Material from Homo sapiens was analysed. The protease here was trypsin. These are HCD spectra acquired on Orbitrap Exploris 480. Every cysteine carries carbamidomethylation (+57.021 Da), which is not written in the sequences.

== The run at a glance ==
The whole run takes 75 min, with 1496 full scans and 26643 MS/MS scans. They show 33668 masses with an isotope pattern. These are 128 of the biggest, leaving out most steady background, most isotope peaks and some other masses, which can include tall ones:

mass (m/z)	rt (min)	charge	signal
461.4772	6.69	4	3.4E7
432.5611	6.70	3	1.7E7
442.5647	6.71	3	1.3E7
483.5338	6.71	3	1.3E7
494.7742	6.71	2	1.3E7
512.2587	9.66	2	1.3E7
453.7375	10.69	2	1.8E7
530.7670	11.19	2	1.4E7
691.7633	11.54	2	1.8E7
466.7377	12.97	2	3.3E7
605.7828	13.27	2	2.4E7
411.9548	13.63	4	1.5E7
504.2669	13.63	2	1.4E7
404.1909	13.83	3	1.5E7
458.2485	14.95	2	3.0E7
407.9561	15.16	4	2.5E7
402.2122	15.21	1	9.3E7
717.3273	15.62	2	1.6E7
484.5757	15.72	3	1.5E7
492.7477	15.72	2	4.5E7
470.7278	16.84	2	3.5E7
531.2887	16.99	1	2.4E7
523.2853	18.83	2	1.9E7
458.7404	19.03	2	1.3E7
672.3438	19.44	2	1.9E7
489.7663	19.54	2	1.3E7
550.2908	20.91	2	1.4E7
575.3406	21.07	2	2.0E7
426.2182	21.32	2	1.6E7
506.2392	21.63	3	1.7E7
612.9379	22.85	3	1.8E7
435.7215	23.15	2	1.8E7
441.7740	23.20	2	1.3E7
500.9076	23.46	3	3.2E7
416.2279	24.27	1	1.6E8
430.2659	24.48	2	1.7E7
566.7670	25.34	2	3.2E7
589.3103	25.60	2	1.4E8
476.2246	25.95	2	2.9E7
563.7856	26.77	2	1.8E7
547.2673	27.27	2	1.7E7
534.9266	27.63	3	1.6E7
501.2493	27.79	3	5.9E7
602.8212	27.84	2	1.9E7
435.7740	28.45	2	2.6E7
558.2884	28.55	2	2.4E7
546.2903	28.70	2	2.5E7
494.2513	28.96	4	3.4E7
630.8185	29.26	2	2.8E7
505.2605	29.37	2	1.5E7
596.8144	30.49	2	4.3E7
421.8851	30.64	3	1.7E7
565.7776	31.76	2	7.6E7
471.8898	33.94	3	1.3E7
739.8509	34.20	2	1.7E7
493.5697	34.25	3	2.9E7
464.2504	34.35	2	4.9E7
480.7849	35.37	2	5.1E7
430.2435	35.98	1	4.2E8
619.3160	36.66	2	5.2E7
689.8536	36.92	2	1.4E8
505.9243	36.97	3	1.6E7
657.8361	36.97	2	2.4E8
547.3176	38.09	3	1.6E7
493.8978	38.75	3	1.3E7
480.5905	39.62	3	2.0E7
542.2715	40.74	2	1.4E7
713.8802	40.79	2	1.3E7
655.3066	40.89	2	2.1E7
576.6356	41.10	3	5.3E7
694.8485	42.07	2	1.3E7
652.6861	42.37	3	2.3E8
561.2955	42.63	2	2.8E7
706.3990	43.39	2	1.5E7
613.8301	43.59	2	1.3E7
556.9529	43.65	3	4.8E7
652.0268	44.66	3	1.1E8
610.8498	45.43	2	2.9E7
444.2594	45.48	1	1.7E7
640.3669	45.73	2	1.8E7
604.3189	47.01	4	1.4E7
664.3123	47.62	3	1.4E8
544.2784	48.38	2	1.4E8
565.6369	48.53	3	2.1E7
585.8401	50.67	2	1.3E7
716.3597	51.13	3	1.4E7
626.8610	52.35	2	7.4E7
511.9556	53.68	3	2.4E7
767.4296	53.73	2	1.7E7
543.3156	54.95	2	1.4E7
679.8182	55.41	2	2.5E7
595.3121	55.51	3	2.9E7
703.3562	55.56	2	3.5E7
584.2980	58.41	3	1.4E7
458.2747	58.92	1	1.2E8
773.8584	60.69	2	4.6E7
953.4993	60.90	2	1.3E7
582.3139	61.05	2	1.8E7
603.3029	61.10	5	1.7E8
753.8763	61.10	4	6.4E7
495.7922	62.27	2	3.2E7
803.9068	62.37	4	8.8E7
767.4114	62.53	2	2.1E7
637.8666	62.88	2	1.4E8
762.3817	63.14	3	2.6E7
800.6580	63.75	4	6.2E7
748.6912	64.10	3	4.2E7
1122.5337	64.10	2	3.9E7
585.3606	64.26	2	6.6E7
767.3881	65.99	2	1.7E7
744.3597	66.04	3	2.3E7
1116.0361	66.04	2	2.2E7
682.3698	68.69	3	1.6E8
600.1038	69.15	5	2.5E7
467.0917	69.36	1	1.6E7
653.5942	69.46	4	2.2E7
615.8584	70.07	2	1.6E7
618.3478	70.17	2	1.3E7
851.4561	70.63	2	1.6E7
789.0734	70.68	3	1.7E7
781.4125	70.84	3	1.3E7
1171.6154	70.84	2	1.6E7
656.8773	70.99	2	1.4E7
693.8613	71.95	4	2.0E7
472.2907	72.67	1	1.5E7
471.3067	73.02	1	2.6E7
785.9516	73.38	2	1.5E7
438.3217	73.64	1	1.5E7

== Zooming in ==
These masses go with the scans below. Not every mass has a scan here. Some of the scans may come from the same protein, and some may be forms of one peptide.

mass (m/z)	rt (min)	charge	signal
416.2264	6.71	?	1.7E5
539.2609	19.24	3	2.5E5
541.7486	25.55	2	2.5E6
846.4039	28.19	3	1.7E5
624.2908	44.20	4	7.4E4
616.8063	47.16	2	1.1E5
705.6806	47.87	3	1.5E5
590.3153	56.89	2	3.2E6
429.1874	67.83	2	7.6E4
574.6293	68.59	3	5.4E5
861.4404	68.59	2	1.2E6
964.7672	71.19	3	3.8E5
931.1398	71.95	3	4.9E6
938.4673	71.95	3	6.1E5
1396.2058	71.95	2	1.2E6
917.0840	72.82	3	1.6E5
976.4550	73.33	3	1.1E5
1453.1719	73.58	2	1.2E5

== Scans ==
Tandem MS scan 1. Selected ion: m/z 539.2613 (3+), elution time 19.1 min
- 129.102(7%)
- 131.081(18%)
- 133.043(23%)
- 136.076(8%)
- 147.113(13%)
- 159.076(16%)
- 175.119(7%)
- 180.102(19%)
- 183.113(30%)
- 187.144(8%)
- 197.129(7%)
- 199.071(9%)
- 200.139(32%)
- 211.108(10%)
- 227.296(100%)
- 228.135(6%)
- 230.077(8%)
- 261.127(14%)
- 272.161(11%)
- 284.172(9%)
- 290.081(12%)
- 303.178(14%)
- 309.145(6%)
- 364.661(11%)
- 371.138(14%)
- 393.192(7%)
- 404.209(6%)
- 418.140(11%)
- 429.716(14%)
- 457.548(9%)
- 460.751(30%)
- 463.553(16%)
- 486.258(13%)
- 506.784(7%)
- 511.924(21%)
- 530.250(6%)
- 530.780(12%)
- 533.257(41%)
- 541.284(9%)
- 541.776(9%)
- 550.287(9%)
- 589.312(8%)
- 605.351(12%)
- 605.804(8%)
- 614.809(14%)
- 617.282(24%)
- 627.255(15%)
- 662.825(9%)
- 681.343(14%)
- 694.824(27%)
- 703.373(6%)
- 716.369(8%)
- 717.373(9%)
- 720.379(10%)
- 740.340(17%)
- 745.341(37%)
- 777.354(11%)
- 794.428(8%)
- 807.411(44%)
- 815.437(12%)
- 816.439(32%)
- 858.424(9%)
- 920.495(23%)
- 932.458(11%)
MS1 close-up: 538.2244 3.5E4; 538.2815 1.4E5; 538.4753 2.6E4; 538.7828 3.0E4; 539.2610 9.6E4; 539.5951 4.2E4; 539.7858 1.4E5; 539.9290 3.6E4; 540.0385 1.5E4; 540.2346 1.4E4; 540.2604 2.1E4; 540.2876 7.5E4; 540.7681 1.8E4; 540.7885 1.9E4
Peak assignments:
y1 +R	175.119
y3 +M[+15.9949]A	393.192
y4 +H	530.250
y5 +S	617.282
y5^2	309.145
y6 +Q	745.341
y7 +I	858.424
y7^2	429.716
y8^2 +L	486.258
y9^2 +Q	550.287
y10^2 +E	614.809
y11^2 +C	694.824
y11^3	463.553
b2 +QV	228.135
y6-CH4SO	681.343
y6-NH3^2	364.661
y7-CH4SO	794.428
y9-H2O^2	541.284
y9-NH3^2	541.776
y10-H2O^2	605.804
y11-CH4SO^2	662.825
b2-NH3	211.108
b3-NH3	371.138
b5-H2O	627.255
b6-H2O	740.340
a2	200.139
parent-H2O^3	533.257
int(CEQ)	418.140
immonium C(cam)	133.043
Potential peptides: {"QVCEQLIQSHM[+15.9949]AR": "99%"}
Source protein: Collagen alpha-1(XIV) chain (COL14A1, Q05707)

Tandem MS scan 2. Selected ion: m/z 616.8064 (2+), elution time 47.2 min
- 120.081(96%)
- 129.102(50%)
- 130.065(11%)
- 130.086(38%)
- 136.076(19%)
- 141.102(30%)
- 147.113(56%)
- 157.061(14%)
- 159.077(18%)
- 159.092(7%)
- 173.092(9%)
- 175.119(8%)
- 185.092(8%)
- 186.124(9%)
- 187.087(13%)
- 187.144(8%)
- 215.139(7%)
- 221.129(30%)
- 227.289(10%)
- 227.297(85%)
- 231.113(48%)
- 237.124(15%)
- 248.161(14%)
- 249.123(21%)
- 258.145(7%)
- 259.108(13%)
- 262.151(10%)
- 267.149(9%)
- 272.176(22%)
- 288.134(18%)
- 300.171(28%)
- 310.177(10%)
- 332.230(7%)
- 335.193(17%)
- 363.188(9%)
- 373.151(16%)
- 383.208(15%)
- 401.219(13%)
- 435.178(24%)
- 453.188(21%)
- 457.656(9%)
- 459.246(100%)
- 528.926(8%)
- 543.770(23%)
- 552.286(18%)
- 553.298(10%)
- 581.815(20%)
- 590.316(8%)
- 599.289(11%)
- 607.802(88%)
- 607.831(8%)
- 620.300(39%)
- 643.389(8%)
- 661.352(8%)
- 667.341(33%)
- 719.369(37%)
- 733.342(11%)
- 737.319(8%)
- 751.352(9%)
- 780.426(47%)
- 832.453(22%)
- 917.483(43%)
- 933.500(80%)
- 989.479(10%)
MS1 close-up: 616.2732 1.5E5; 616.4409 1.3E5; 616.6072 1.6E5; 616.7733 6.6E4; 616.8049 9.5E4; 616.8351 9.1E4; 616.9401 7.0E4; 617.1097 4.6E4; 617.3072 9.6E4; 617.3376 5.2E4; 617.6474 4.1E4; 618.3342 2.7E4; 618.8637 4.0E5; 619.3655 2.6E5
Peak assignments:
y1 +K	147.113
y2 +T	248.161
y3 +S	335.193
y5 +AF	553.298
y6 +N	667.341
y7 +L	780.426
y8 +H	917.483
y8^2	459.246
y9^2 +W	552.286
b3 +EWH	453.188
b6 +LNA	751.352
y1-H2O	129.102
y1-NH3	130.086
y9-NH3^2	543.770
b3-H2O	435.178
b6-H2O	733.342
a2	288.134
parent-H2O^2	607.802
immonium F	120.081
immonium W	159.092
Potential peptides: {"EWHLNAFSTK": "99%"}
Source protein: Collagen alpha-1(XIV) chain (COL14A1, Q05707)

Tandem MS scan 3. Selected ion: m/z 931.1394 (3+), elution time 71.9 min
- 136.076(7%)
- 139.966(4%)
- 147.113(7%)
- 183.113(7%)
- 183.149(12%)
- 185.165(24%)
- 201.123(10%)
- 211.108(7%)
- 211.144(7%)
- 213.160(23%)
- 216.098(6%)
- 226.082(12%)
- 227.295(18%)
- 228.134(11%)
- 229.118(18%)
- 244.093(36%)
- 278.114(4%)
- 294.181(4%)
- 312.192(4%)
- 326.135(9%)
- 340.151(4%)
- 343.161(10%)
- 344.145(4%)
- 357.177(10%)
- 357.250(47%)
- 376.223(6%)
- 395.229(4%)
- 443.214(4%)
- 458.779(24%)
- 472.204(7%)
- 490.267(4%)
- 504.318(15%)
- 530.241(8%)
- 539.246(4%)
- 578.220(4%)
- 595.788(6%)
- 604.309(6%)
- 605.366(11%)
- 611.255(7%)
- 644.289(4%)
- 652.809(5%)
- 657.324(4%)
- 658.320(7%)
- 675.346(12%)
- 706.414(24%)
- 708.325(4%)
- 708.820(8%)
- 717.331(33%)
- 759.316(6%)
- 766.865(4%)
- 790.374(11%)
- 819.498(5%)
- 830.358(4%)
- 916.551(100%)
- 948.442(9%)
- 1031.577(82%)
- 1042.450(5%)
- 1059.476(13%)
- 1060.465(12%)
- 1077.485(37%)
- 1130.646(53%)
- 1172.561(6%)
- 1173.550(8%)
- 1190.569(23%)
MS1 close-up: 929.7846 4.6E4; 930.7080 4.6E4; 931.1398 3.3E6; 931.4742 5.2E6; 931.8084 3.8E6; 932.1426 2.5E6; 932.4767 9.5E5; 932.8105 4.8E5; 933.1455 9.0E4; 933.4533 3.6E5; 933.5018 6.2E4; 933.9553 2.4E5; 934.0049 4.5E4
Peak assignments:
y1 +K	147.113
y3 +PL	357.250
y4 +F	504.318
y5 +T	605.366
y6 +T	706.414
y7 +I	819.498
y8 +P	916.551
y8^2	458.779
y9 +D	1031.577
y10 +V	1130.646
b2 +IV	213.160
b3 +Y	376.223
b4 +N	490.267
b5 +N	604.309
b6 +A	675.346
b7 +D	790.374
b9 +GT	948.442
b10 +E	1077.485
b11 +I	1190.569
y5-H2O^2	294.181
b6-NH3	658.320
b10-H2O	1059.476
b10-NH3	1060.465
b11-H2O	1172.561
b11-NH3	1173.550
a2	185.165
int(PI-CO)	183.149
int(EV-CO)	201.123
int(EV-H2O)	211.108
int(PI)	211.144
int(NE-CO)	216.098
int(NE-H2O)	226.082
int(IN)	228.134
int(EV)	229.118
int(NE)	244.093
int(YN)	278.114
int(PIT)	312.192
int(EVD-H2O)	326.135
int(NEV)	343.161
int(EVD)	344.145
int(EIN)	357.177
int(VEVD)	443.214
int(NEVE)	472.204
immonium Y	136.076
Potential peptides: {"IVYNNADGTEINEVEVDPITTFPLK": "99%"}
Source protein: Collagen alpha-1(XIV) chain (COL14A1, Q05707)

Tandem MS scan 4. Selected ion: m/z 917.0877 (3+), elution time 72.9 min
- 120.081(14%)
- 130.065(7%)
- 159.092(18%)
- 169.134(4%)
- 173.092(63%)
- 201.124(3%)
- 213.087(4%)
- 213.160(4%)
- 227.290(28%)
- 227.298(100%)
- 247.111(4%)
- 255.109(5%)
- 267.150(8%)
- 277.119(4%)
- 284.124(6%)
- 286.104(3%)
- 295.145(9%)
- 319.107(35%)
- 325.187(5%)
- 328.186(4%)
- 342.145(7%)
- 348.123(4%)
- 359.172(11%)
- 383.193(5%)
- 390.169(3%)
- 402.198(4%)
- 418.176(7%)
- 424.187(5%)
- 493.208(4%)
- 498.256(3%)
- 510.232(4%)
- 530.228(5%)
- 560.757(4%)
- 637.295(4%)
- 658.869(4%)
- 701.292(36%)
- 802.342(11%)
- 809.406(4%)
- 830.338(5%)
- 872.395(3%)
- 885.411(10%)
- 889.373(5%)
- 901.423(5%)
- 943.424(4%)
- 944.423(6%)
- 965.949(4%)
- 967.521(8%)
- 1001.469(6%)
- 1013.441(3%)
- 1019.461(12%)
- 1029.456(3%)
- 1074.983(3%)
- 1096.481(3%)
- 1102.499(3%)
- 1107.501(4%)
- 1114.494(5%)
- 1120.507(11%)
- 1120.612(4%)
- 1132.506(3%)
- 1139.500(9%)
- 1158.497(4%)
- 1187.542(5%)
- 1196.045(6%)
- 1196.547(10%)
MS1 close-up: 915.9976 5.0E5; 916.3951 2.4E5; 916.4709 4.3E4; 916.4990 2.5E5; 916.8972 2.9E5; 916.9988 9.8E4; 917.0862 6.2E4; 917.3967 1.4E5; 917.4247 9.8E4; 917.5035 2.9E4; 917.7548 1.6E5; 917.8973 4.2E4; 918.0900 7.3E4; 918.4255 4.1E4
Peak assignments:
y2 +GP	173.092
y3 +W	359.172
b8	872.395
b9 +F	1019.461
b9^2	510.232
b10 +T	1120.507
b10^2	560.757
b16^2	901.423
b17^2 +E	965.949
b18^2 +A	1001.469
b19^2 +M[+15.9949]	1074.983
b20^2 +E	1139.500
b21^2 +L	1196.045
b10-H2O	1102.499
b21-NH3^2	1187.542
int(PVQ)	325.187
int(EAM[+15.9949])	348.123
int(M[+15.9949]EL)	390.169
immonium F	120.081
immonium W	159.092
b21^2 13C	1196.547
Potential peptides: {"APHPDQPEFTPVQDELEAM[+15.9949]ELWGP": "90%"}
Source protein: Collagen alpha-1(XIV) chain (COL14A1, Q05707)

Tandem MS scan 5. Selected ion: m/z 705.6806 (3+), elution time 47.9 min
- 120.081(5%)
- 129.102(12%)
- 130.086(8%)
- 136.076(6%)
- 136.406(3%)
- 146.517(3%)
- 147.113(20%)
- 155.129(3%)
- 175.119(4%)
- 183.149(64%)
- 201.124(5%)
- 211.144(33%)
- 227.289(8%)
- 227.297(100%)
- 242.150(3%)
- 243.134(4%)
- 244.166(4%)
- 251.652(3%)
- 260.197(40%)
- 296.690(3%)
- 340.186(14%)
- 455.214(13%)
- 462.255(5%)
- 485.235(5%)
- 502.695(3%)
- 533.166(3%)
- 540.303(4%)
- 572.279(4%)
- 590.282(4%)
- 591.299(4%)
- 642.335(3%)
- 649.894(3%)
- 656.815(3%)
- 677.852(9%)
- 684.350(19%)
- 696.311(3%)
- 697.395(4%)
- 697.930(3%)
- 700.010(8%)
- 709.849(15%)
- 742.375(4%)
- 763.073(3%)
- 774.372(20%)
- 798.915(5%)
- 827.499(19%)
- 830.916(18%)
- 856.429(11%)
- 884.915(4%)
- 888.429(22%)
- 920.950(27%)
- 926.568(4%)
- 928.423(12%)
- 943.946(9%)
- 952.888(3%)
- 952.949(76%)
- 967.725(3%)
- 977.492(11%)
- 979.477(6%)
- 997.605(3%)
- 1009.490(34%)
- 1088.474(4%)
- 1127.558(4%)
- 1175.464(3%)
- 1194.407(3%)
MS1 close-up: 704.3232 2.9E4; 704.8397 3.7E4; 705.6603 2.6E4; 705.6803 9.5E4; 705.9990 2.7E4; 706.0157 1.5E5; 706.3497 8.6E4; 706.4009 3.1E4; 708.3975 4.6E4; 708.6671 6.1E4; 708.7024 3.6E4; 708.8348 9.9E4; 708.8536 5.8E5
Peak assignments:
y1 +K	147.113
y2 +L	260.197
y4 +SD	462.255
y5 +E	591.299
y8 +M[+15.9949]QL	979.477
y12^2	709.849
y13^2 +E	774.372
y14^2 +I	830.916
y15^2 +D	888.429
y16^2 +E	952.949
y17^2 +L	1009.490
b2 +PL	211.144
b3 +E	340.186
b4 +D	455.214
b16^2	928.423
y1-H2O	129.102
y1-NH3	130.086
y10-CH4SO	1127.558
y12-CH4SO^2	677.852
y13-CH4SO^2	742.375
y14-CH4SO^2	798.915
y15-CH4SO^2	856.429
y16-CH4SO^2	920.950
y16-H2O^2	943.946
y17-CH4SO^2	977.492
a2	183.149
parent-CH4SO^3	684.350
parent-NH3^3	700.010
int(QL)	242.150
int(LE)	243.134
Potential peptides: {"PLEDIEARPDM[+15.9949]QLESDLK": "99%"}
Source protein: Supervillin (SVIL, O95425)

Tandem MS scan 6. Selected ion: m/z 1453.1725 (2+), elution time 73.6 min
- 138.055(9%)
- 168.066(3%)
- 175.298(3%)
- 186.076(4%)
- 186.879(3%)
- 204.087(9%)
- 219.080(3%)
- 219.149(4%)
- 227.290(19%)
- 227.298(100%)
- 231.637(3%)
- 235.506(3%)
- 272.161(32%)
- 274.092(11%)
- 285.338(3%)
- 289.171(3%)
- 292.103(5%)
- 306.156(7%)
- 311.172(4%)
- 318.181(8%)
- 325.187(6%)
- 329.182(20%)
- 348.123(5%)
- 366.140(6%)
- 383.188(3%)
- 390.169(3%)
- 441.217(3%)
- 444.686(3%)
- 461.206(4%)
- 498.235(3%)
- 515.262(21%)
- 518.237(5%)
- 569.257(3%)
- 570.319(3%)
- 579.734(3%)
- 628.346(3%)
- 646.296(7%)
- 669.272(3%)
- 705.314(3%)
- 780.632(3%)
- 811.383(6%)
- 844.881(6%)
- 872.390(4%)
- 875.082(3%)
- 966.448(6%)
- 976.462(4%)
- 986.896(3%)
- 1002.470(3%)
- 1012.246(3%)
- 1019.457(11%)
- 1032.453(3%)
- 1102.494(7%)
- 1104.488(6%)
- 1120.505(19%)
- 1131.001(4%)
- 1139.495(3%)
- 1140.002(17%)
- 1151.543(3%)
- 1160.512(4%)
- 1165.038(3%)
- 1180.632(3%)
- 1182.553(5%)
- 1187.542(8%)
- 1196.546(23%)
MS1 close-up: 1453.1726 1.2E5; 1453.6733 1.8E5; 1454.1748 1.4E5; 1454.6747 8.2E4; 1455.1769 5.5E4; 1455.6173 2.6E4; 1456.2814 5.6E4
Compared with scan 4, this peptide measures about 156.09 Da heavier. Shared peaks include scan 4's b8, b9, b10 and b20^2. Moved by the same mass: that scan's y2 to 329.182 (y4 here), y3 to 515.262 (y5 here).
Peak assignments:
y3 +PGV	272.161
y4 +G	329.182
y5 +W	515.262
y6 +L	628.346
b3 +APH	306.156
b5 +PD	518.237
b6 +Q	646.296
b8 +PE	872.390
b9 +F	1019.457
b10 +T	1120.505
b15^2	844.881
b20^2	1139.495
y4-H2O	311.172
b10-H2O	1102.494
int(PVQ)	325.187
int(EAM[+15.9949])	348.123
int(M[+15.9949]EL)	390.169
int(LEAM[+15.9949])	461.206
int(PVQDE)	569.257
Potential peptides: {"APHPDQPEFTPVQDELEAM[+15.9949]ELWGPGV": "90%"}
Source protein: Collagen alpha-1(XIV) chain (COL14A1, Q05707)

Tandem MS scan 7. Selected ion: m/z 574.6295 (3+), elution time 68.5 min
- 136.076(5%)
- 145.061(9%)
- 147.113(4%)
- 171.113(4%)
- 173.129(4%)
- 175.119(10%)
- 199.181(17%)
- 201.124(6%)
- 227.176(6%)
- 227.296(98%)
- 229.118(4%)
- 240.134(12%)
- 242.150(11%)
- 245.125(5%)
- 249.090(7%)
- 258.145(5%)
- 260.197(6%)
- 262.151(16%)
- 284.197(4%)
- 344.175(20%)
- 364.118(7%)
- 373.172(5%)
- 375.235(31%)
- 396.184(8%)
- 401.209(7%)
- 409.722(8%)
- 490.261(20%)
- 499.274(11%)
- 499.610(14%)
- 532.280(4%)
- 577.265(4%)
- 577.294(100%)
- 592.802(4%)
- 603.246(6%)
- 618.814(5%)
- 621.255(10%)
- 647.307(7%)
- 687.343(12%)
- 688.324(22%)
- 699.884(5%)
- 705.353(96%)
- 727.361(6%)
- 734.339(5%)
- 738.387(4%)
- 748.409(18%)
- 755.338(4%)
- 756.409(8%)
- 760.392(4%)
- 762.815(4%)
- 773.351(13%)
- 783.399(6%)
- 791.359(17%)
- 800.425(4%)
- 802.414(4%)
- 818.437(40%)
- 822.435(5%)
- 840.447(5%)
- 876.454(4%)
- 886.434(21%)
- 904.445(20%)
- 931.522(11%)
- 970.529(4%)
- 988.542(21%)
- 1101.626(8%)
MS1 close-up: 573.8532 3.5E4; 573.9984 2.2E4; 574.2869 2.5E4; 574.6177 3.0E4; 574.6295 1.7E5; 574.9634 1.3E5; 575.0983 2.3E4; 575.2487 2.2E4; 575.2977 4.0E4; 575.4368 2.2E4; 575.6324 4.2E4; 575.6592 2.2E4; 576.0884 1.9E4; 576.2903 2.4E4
Peak assignments:
y1 +R	175.119
y2 +S	262.151
y3 +L	375.235
y4 +D	490.261
y5 +S	577.294
y6 +Q	705.353
y7 +L	818.437
y7^2	409.722
y8 +L	931.522
y9 +G	988.542
y10 +L	1101.626
b2 +GS	145.061
b3 +L	258.145
b4 +D	373.172
b6 +TM[+15.9949]	621.255
b7 +L	734.339
b8 +G	791.359
b9 +L	904.445
y2-NH3	245.125
y6-H2O	687.343
y6-NH3	688.324
y6-H2O^2	344.175
y7-H2O	800.425
y7-NH3^2	401.209
y9-H2O	970.529
b3-H2O	240.134
b6-H2O	603.246
b8-CH4SO	727.361
b8-H2O	773.351
b9-CH4SO	840.447
b9-H2O	886.434
a9	876.454
int(LG)	171.113
int(SL-CO)	173.129
int(LL-CO)	199.181
int(SL)	201.124
int(LL)	227.176
int(LD)	229.118
int(LQ)	242.150
int(TM[+15.9949])	249.090
int(LGL)	284.197
int(DTM[+15.9949])	364.118
Potential peptides: {"GSLDTM[+15.9949]LGLLQSDLSR": "99%"}
Source protein: Transforming growth factor beta-1-induced transcript 1 protein (TGFB1I1, O43294)

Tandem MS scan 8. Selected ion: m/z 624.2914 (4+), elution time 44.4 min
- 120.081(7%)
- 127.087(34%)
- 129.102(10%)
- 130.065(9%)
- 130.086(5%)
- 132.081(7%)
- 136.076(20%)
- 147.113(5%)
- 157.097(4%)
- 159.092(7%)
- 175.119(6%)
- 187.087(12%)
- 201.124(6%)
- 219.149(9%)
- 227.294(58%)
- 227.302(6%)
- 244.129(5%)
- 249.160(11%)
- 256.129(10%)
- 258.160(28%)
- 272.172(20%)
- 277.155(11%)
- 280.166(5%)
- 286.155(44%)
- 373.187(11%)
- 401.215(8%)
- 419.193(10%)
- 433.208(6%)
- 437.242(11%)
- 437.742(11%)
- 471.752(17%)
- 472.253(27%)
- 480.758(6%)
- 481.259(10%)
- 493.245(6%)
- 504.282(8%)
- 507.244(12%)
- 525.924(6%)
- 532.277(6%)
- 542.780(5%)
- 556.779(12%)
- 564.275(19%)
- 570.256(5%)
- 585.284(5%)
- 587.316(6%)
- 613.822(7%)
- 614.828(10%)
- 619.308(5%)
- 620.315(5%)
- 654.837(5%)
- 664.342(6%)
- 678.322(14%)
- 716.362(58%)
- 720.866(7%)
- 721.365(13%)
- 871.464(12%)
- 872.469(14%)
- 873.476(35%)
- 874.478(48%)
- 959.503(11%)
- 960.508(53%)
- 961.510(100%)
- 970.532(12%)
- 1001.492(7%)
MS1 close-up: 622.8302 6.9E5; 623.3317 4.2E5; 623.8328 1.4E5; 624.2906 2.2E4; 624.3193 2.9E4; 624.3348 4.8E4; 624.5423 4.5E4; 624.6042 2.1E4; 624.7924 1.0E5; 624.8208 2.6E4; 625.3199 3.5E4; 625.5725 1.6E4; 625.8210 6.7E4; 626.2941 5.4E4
Peak assignments:
y1 +R	175.119
y2 +P	272.172
y3 +E	401.215
y4 +Y	564.275
y5 +N	678.322
b8^2	507.244
b9^2 +V	556.779
b12^2 +ITN[+0.9840]	721.365
b11-H2O^2	654.837
immonium F	120.081
immonium Y	136.076
Potential peptides: {"DQTIRFDHVITN[+0.9840]M[+15.9949]NNNYEPR": "30%", "DQTIRFDHVITNM[+15.9949]NN[+0.9840]NYEPR": "25%", "DQTIRFDHVITNM[+15.9949]N[+0.9840]NNYEPR": "25%"}
Same sequence; the site is what is uncertain.
Source protein: Complement C1q subcomponent subunit B (C1QB, P02746)

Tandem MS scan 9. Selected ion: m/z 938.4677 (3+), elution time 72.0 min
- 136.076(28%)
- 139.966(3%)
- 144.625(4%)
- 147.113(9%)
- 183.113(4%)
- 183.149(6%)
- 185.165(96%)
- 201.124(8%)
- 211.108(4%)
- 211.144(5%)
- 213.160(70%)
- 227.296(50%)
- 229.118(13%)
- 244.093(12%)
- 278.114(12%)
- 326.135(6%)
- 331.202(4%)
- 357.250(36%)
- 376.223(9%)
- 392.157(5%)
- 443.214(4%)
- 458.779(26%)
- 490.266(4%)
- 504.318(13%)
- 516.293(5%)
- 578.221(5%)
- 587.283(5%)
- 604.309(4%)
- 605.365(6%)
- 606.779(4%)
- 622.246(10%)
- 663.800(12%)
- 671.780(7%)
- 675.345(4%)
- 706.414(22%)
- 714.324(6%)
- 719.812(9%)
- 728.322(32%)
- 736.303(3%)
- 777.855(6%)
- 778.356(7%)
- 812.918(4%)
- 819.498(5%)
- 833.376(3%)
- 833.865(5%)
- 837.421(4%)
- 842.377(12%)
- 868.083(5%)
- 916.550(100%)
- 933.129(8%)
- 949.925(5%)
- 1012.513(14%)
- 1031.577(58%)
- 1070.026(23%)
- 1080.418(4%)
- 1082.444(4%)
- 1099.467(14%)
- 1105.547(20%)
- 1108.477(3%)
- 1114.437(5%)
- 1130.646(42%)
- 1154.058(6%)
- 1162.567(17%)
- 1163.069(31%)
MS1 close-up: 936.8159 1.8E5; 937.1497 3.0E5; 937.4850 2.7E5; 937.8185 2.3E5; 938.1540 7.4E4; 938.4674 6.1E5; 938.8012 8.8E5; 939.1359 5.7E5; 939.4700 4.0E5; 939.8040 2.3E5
Compared with scan 3, the neutral mass is about 21.98 Da heavier. Shared peaks include that scan's y4, y5, y6, y7, y8, y8^2, y9 and y10. Shifted by that mass: scan 3's b10 to 1099.467.
Peak assignments:
y1 +K	147.113
y3 +PL	357.250
y4 +F	504.318
y5 +T	605.365
y6 +T	706.414
y7 +I	819.498
y8 +P	916.550
y8^2	458.779
y9 +D	1031.577
y9^2	516.293
y10 +V	1130.646
y18^2	1012.513
y19^2 +D	1070.026
y20^2 +A	1105.547
y21^2 +N	1162.567
b2 +IV	213.160
b3 +Y	376.223
b4 +N	490.266
b5 +N	604.309
b6 +A	675.345
b10	1099.467
y21-NH3^2	1154.058
b5-NH3	587.283
b10-NH3	1082.444
a2	185.165
int(PI-CO)	183.149
int(EV-CO)	201.124
int(EV-H2O)	211.108
int(PI)	211.144
int(EV)	229.118
int(NE)	244.093
int(YN)	278.114
int(YNN)	392.157
int(VEVD)	443.214
immonium Y	136.076
y21^2 13C	1163.069
Potential peptides: {"IVYNNADGTEINEVEVDPITTFPLK, carrying a sodium ion in place of a proton (+21.982 Da) at an undetermined site": "90%"}
Source protein: Collagen alpha-1(XIV) chain (COL14A1, Q05707)

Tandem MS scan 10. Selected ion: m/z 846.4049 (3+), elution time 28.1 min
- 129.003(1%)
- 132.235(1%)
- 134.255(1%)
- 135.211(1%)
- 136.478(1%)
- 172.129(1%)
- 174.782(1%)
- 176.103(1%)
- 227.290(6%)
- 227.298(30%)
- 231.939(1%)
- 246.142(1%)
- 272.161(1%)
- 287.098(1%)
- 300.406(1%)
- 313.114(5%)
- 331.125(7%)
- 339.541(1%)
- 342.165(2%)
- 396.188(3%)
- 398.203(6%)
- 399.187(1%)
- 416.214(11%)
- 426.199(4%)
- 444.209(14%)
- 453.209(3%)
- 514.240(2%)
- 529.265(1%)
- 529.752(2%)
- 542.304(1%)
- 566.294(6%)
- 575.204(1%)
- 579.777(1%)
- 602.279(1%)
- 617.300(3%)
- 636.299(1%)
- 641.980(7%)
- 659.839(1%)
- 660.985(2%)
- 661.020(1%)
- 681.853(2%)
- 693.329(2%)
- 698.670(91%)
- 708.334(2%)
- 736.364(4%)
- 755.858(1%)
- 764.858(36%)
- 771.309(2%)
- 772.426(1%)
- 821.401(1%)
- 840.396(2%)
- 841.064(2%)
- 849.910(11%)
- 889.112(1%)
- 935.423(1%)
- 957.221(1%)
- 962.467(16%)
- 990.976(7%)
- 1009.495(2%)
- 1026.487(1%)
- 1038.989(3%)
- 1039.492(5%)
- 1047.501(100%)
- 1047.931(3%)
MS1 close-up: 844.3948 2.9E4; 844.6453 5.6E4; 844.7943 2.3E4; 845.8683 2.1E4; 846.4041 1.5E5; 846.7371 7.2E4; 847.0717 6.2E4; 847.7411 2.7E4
Peak assignments:
y6	617.300
y10^2	529.752
y15^2	708.334
y16^2 +P[+15.9949]	764.858
y17^2 +I	821.401
y18^2 +G	849.910
y20^2 +PQ	962.467
y21^2 +G	990.976
y22^2 +P[+15.9949]	1047.501
b4	331.125
b5 +L	444.209
b11	1009.495
y16-H2O^2	755.858
y22-NH3^2	1038.989
b4-H2O	313.114
b5-H2O	426.199
a5	416.214
parent-H2O^3	840.396
int(TGL)	272.161
int(P[+15.9949]GPQ)	396.188
int(P[+15.9949]GPQG)	453.209
int(P[+15.9949]GPQGI)	566.294
y22-NH3^2 13C	1039.492
Potential peptides: {"GDTGLP[+15.9949]GPQGIP[+15.9949]GGVGSP[+15.9949]GRDGSP[+15.9949]GQR": "40%"}
Source protein: Collagen alpha-1(XIV) chain (COL14A1, Q05707), if the peptide is right

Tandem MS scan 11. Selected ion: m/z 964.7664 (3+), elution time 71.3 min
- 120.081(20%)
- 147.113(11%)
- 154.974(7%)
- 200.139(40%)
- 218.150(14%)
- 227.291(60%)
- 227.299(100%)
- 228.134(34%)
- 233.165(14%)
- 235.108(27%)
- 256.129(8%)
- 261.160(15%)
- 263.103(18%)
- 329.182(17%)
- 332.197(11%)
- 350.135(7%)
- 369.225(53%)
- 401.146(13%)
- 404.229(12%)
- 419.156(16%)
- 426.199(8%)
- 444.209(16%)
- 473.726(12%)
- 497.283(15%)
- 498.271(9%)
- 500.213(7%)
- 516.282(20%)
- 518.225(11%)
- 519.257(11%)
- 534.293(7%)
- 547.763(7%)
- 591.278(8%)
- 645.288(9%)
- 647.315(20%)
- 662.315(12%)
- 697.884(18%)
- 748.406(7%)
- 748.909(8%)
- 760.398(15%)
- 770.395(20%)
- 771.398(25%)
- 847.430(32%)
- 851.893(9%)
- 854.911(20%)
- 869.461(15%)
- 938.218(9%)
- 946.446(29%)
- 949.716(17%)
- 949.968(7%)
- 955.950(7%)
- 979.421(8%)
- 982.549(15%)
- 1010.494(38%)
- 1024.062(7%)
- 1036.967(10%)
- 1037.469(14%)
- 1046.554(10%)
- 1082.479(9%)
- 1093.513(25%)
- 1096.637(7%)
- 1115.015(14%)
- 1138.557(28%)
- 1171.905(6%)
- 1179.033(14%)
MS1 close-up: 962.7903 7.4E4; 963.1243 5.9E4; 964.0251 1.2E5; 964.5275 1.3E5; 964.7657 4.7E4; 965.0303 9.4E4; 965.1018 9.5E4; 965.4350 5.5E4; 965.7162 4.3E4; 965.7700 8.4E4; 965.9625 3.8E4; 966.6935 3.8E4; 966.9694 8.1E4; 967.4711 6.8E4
Peak assignments:
y1 +K	147.113
y7	946.446
y7^2	473.726
y8 +F	1093.513
y14^2	854.911
y20^2	1179.033
b2 +DF	263.103
b3 +S	350.135
b4-H2O	419.156
b5-H2O	518.225
a2	235.108
immonium F	120.081
Potential peptides: {"DFSSVEGVSM[+15.9949]EPGTFNVFPCYQ[+0.9840]LHK": "75%", "DFSSVEGVSMEP[+15.9949]GTFNVFPCYQ[+0.9840]LHK": "5%"}
Same sequence; the site is what is uncertain.
Source protein: Collagen alpha-1(XIV) chain (COL14A1, Q05707), if the peptide is right

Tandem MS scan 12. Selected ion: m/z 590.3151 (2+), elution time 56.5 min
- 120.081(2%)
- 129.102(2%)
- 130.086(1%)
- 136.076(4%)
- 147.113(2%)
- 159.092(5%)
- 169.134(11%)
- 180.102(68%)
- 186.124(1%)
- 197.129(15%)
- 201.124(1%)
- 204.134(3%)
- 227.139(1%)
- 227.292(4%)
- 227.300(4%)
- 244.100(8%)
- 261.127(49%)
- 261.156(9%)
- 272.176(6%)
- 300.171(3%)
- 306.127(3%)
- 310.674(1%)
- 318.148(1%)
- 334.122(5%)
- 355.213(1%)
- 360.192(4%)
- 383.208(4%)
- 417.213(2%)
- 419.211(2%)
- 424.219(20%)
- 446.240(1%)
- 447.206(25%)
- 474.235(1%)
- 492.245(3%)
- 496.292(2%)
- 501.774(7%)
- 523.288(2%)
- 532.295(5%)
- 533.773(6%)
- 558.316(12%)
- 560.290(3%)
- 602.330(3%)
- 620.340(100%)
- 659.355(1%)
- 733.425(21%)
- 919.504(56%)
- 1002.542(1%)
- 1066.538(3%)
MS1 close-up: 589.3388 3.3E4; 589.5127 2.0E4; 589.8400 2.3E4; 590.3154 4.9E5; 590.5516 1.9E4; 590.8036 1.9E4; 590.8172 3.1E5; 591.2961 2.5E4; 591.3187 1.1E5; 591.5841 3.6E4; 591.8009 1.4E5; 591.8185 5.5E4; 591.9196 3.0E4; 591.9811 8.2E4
Peak assignments:
y1 +K	147.113
y2 +G	204.134
y3 +G	261.156
y4 +Y	424.219
y5 +V	523.288
y6 +P	620.340
y6^2	310.674
y7 +I	733.425
y8 +W	919.504
y9 +M[+15.9949]	1066.538
y9^2	533.773
b2 +LM[+15.9949]	261.127
b3 +W	447.206
b4 +I	560.290
y1-H2O	129.102
y1-NH3	130.086
y2-H2O	186.124
y9-CH4SO	1002.542
y9-CH4SO^2	501.774
b2-CH4SO	197.129
b3-CH4SO	383.208
b4-CH4SO	496.292
a3	419.211
a4	532.295
parent-CH4SO^2	558.316
int(WI-CO)	272.176
int(WI)	300.171
int(M[+15.9949]W-CO)	306.127
int(M[+15.9949]W)	334.122
int(PVY)	360.192
int(PVYG)	417.213
int(PVYGG)	474.235
immonium Y	136.076
immonium W	159.092
Potential peptides: {"LM[+15.9949]WIPVYGGK": "99%"}
Source protein: Collagen alpha-1(XIV) chain (COL14A1, Q05707)

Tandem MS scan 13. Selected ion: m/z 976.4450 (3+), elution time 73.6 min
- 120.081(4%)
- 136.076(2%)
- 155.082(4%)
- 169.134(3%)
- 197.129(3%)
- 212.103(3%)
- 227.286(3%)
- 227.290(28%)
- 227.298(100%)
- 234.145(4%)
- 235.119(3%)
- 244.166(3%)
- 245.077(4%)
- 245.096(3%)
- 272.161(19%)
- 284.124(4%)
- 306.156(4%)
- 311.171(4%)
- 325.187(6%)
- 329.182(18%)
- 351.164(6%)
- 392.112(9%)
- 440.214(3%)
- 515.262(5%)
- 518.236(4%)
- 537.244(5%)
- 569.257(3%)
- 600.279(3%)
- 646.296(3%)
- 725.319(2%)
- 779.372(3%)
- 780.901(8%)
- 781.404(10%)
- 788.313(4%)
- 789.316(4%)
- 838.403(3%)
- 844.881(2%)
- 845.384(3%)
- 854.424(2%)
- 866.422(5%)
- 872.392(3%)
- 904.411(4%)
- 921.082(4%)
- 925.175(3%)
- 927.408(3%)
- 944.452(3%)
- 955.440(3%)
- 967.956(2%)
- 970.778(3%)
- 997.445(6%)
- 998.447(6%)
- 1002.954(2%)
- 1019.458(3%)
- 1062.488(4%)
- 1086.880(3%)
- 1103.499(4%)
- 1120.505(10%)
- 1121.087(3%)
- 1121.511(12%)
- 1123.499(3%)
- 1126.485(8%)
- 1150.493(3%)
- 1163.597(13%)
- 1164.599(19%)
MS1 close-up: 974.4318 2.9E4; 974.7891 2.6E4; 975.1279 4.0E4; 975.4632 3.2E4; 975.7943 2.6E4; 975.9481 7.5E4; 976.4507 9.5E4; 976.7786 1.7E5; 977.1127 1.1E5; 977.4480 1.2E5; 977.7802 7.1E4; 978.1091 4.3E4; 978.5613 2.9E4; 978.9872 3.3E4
Relative to scan 6, this peptide measures about 21.98 Da heavier. The peaks in common include scan 6's b6, b8, b9, b10, b15^2, y3, y4 and y5. Moved by the same mass, divided by the ion's charge: scan 6's b20^2 to 1150.493.
Peak assignments:
y3 +PGV	272.161
y4 +G	329.182
y5 +W	515.262
y7 +E[+21.9819]L	779.372
y9 +AM[+15.9949]	997.445
y10 +E	1126.485
b3 +APH	306.156
b5 +PD	518.236
b6 +Q	646.296
b8 +PE	872.392
b9 +F	1019.458
b10 +T	1120.505
b15^2	844.881
b20^2	1150.493
y4-H2O	311.171
y10-CH4SO	1062.488
b11-H2O^2	600.279
parent-NH3^3	970.778
int(GPG)	212.103
int(PVQ)	325.187
int(PVQD)	440.214
int(PVQDE)	569.257
immonium F	120.081
b15^2 13C	845.384
y9 13C	998.447
b10 13C	1121.511
Potential peptides: {"APHPDQPEFTPVQDELEAM[+15.9949]ELWGPGV + a sodium ion in place of a proton (+21.982 Da) (site open)": "90%"}
Source protein: Collagen alpha-1(XIV) chain (COL14A1, Q05707)

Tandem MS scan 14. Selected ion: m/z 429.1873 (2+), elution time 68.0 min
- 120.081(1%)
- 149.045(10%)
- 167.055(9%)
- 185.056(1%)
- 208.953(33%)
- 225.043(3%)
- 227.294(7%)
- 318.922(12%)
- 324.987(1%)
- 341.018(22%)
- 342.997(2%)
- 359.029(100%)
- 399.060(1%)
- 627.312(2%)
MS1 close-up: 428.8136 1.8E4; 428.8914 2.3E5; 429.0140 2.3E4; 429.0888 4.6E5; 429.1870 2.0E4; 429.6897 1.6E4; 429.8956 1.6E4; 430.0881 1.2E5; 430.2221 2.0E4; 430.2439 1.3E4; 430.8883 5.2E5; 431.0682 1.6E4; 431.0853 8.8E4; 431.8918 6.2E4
Peak assignments:
y5	627.312
immonium F	120.081
Potential peptides: {"DDFDAFK": "60%"}
Source protein: Collagen alpha-1(XIV) chain (COL14A1, Q05707), if the peptide is right

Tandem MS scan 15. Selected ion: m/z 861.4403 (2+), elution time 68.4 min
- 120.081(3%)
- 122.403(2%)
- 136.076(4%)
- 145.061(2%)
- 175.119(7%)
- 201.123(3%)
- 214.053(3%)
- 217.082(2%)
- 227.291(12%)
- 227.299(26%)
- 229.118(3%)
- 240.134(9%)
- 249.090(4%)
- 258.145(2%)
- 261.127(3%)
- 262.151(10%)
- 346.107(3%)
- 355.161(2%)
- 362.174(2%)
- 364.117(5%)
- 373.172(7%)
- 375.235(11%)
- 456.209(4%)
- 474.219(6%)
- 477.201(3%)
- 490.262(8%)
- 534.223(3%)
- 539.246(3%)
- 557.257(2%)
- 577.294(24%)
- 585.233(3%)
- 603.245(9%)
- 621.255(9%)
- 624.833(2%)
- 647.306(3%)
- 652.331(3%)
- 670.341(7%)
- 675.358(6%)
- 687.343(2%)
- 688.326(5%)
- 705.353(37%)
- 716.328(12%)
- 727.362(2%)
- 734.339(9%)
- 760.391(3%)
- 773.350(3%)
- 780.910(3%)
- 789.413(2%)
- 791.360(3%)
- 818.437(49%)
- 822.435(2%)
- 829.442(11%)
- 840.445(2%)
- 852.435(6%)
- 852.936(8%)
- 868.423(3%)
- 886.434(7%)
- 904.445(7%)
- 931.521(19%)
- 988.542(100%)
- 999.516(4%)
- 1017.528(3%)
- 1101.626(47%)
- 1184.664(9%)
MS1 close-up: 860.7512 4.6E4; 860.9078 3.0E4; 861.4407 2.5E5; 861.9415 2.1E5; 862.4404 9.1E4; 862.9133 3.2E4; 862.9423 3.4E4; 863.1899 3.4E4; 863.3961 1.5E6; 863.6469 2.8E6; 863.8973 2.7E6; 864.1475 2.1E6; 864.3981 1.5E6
The same neutral mass as scan 7, at another charge and at about the same time. Shared peaks include scan 7's y3, y4, y5, y6, y7, y8, y9 and y10.
Peak assignments:
y1 +R	175.119
y2 +S	262.151
y3 +L	375.235
y4 +D	490.262
y5 +S	577.294
y6 +Q	705.353
y7 +L	818.437
y8 +L	931.521
y9 +G	988.542
y10 +L	1101.626
y11^2 +M[+15.9949]	624.833
y12^2 +T	675.358
y14^2 +LD	789.413
b2 +GS	145.061
b3 +L	258.145
b4 +D	373.172
b5 +T	474.219
b6 +M[+15.9949]	621.255
b7 +L	734.339
b8 +G	791.360
b9 +L	904.445
b10 +L	1017.528
y6-H2O	687.343
y6-NH3	688.326
y11-CH4SO	1184.664
b3-H2O	240.134
b4-H2O	355.161
b5-H2O	456.209
b6-CH4SO	557.257
b6-H2O	603.245
b7-CH4SO	670.341
b7-H2O	716.328
b8-CH4SO	727.362
b8-H2O	773.350
b9-CH4SO	840.445
b9-H2O	886.434
b10-H2O	999.516
parent-CH4SO^2	829.442
parent-H2O^2	852.435
int(SL)	201.123
int(DT)	217.082
int(LD)	229.118
int(TM[+15.9949])	249.090
int(M[+15.9949]L)	261.127
int(DTM[+15.9949]-H2O)	346.107
int(TM[+15.9949]L)	362.174
int(DTM[+15.9949])	364.117
int(LDTM[+15.9949])	477.201
parent-H2O^2 13C	852.936
Potential peptides: {"GSLDTM[+15.9949]LGLLQSDLSR": "99%"}
Source protein: Transforming growth factor beta-1-induced transcript 1 protein (TGFB1I1, O43294)

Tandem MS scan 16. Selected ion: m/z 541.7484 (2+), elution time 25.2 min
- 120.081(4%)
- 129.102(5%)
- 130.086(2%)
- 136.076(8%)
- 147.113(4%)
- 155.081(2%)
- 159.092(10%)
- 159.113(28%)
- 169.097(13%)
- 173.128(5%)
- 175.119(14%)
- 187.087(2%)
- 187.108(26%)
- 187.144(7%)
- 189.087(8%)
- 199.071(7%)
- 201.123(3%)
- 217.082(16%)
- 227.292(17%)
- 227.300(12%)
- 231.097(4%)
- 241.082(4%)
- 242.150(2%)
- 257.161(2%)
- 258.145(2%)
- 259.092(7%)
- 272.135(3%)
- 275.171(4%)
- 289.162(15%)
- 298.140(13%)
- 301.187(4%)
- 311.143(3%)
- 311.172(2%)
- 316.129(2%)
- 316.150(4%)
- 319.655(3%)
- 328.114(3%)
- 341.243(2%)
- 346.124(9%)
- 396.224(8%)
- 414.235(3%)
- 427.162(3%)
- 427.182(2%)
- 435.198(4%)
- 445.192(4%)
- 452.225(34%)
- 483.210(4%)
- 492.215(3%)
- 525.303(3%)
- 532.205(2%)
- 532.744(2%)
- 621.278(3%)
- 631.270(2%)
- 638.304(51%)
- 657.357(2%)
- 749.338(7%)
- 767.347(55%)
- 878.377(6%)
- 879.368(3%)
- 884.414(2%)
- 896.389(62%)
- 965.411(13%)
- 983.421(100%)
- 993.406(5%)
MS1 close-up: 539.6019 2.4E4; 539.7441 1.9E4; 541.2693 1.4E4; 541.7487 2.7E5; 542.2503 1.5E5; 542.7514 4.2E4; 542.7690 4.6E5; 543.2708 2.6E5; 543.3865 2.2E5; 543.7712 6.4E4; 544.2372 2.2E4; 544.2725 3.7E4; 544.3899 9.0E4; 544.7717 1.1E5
Peak assignments:
y1 +R	175.119
y2 +N	289.162
y3 +Y	452.225
y4 +W	638.304
y4^2	319.655
y5 +E	767.347
y6 +E	896.389
y7 +S	983.421
y7^2	492.215
b2 +VS	187.108
b3 +E	316.150
b4 +E	445.192
b5 +W	631.270
y2-NH3	272.135
y3-NH3	435.198
y4-NH3	621.278
y4-NH3^2	311.143
y5-H2O	749.338
y6-H2O	878.377
y6-NH3	879.368
y7-H2O	965.411
y7-H2O^2	483.210
b2-H2O	169.097
b3-H2O	298.140
b4-H2O	427.182
a2	159.113
parent-H2O^2	532.744
int(SE-CO)	189.087
int(SE-H2O)	199.071
int(SE)	217.082
int(EE-CO)	231.097
int(EE-H2O)	241.082
int(EE)	259.092
int(EW)	316.129
int(SEE-H2O)	328.114
int(SEE)	346.124
int(SEEW)	532.205
immonium Y	136.076
immonium W	159.092
Potential peptides: {"VSEEWYNR": "99%"}
Source protein: Collagen alpha-1(XIV) chain (COL14A1, Q05707)

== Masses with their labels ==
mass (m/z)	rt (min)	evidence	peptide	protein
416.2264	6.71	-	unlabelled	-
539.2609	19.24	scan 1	QVCEQLIQSHM[+15.9949]AR	COL14A1
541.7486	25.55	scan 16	VSEEWYNR	COL14A1
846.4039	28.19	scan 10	GDTGLP[+15.9949]GPQGIP[+15.9949]GGVGSP[+15.9949]GRDGSP[+15.9949]GQR (only a guess)	COL14A1, if the peptide is right
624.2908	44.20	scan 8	DQTIRFDHVITN[+0.9840]M[+15.9949]NNNYEPR (site uncertain)	C1QB
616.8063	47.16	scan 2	EWHLNAFSTK	COL14A1
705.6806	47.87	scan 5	PLEDIEARPDM[+15.9949]QLESDLK	SVIL
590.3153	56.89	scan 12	LM[+15.9949]WIPVYGGK	COL14A1
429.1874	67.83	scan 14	DDFDAFK (uncertain)	COL14A1, if the peptide is right
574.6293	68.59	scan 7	GSLDTM[+15.9949]LGLLQSDLSR	TGFB1I1
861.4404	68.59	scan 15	GSLDTM[+15.9949]LGLLQSDLSR	TGFB1I1
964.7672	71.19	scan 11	DFSSVEGVSM[+15.9949]EPGTFNVFPCYQ[+0.9840]LHK (uncertain)	COL14A1, if the peptide is right
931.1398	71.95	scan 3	IVYNNADGTEINEVEVDPITTFPLK	COL14A1
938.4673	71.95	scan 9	IVYNNADGTEINEVEVDPITTFPLK and a sodium ion in place of a proton (+21.982 Da), position not fixed by the fragments	COL14A1
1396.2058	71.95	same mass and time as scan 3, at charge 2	IVYNNADGTEINEVEVDPITTFPLK	COL14A1
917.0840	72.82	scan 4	APHPDQPEFTPVQDELEAM[+15.9949]ELWGP	COL14A1
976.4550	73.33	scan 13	APHPDQPEFTPVQDELEAM[+15.9949]ELWGPGV and a sodium ion in place of a proton (+21.982 Da), position not fixed by the fragments	COL14A1
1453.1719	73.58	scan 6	APHPDQPEFTPVQDELEAM[+15.9949]ELWGPGV	COL14A1

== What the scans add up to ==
- Scans 1, 2, 3, 4, 6, 9, 12, 13 and 16: 7 peptides of Collagen alpha-1(XIV) chain (COL14A1, Q05707). These scans cover residues 209-218, 567-591, 656-665, 837-844, 1622-1634 and 1771-1796 of its 1796 residues. Scans 10, 11 and 14 may belong here too.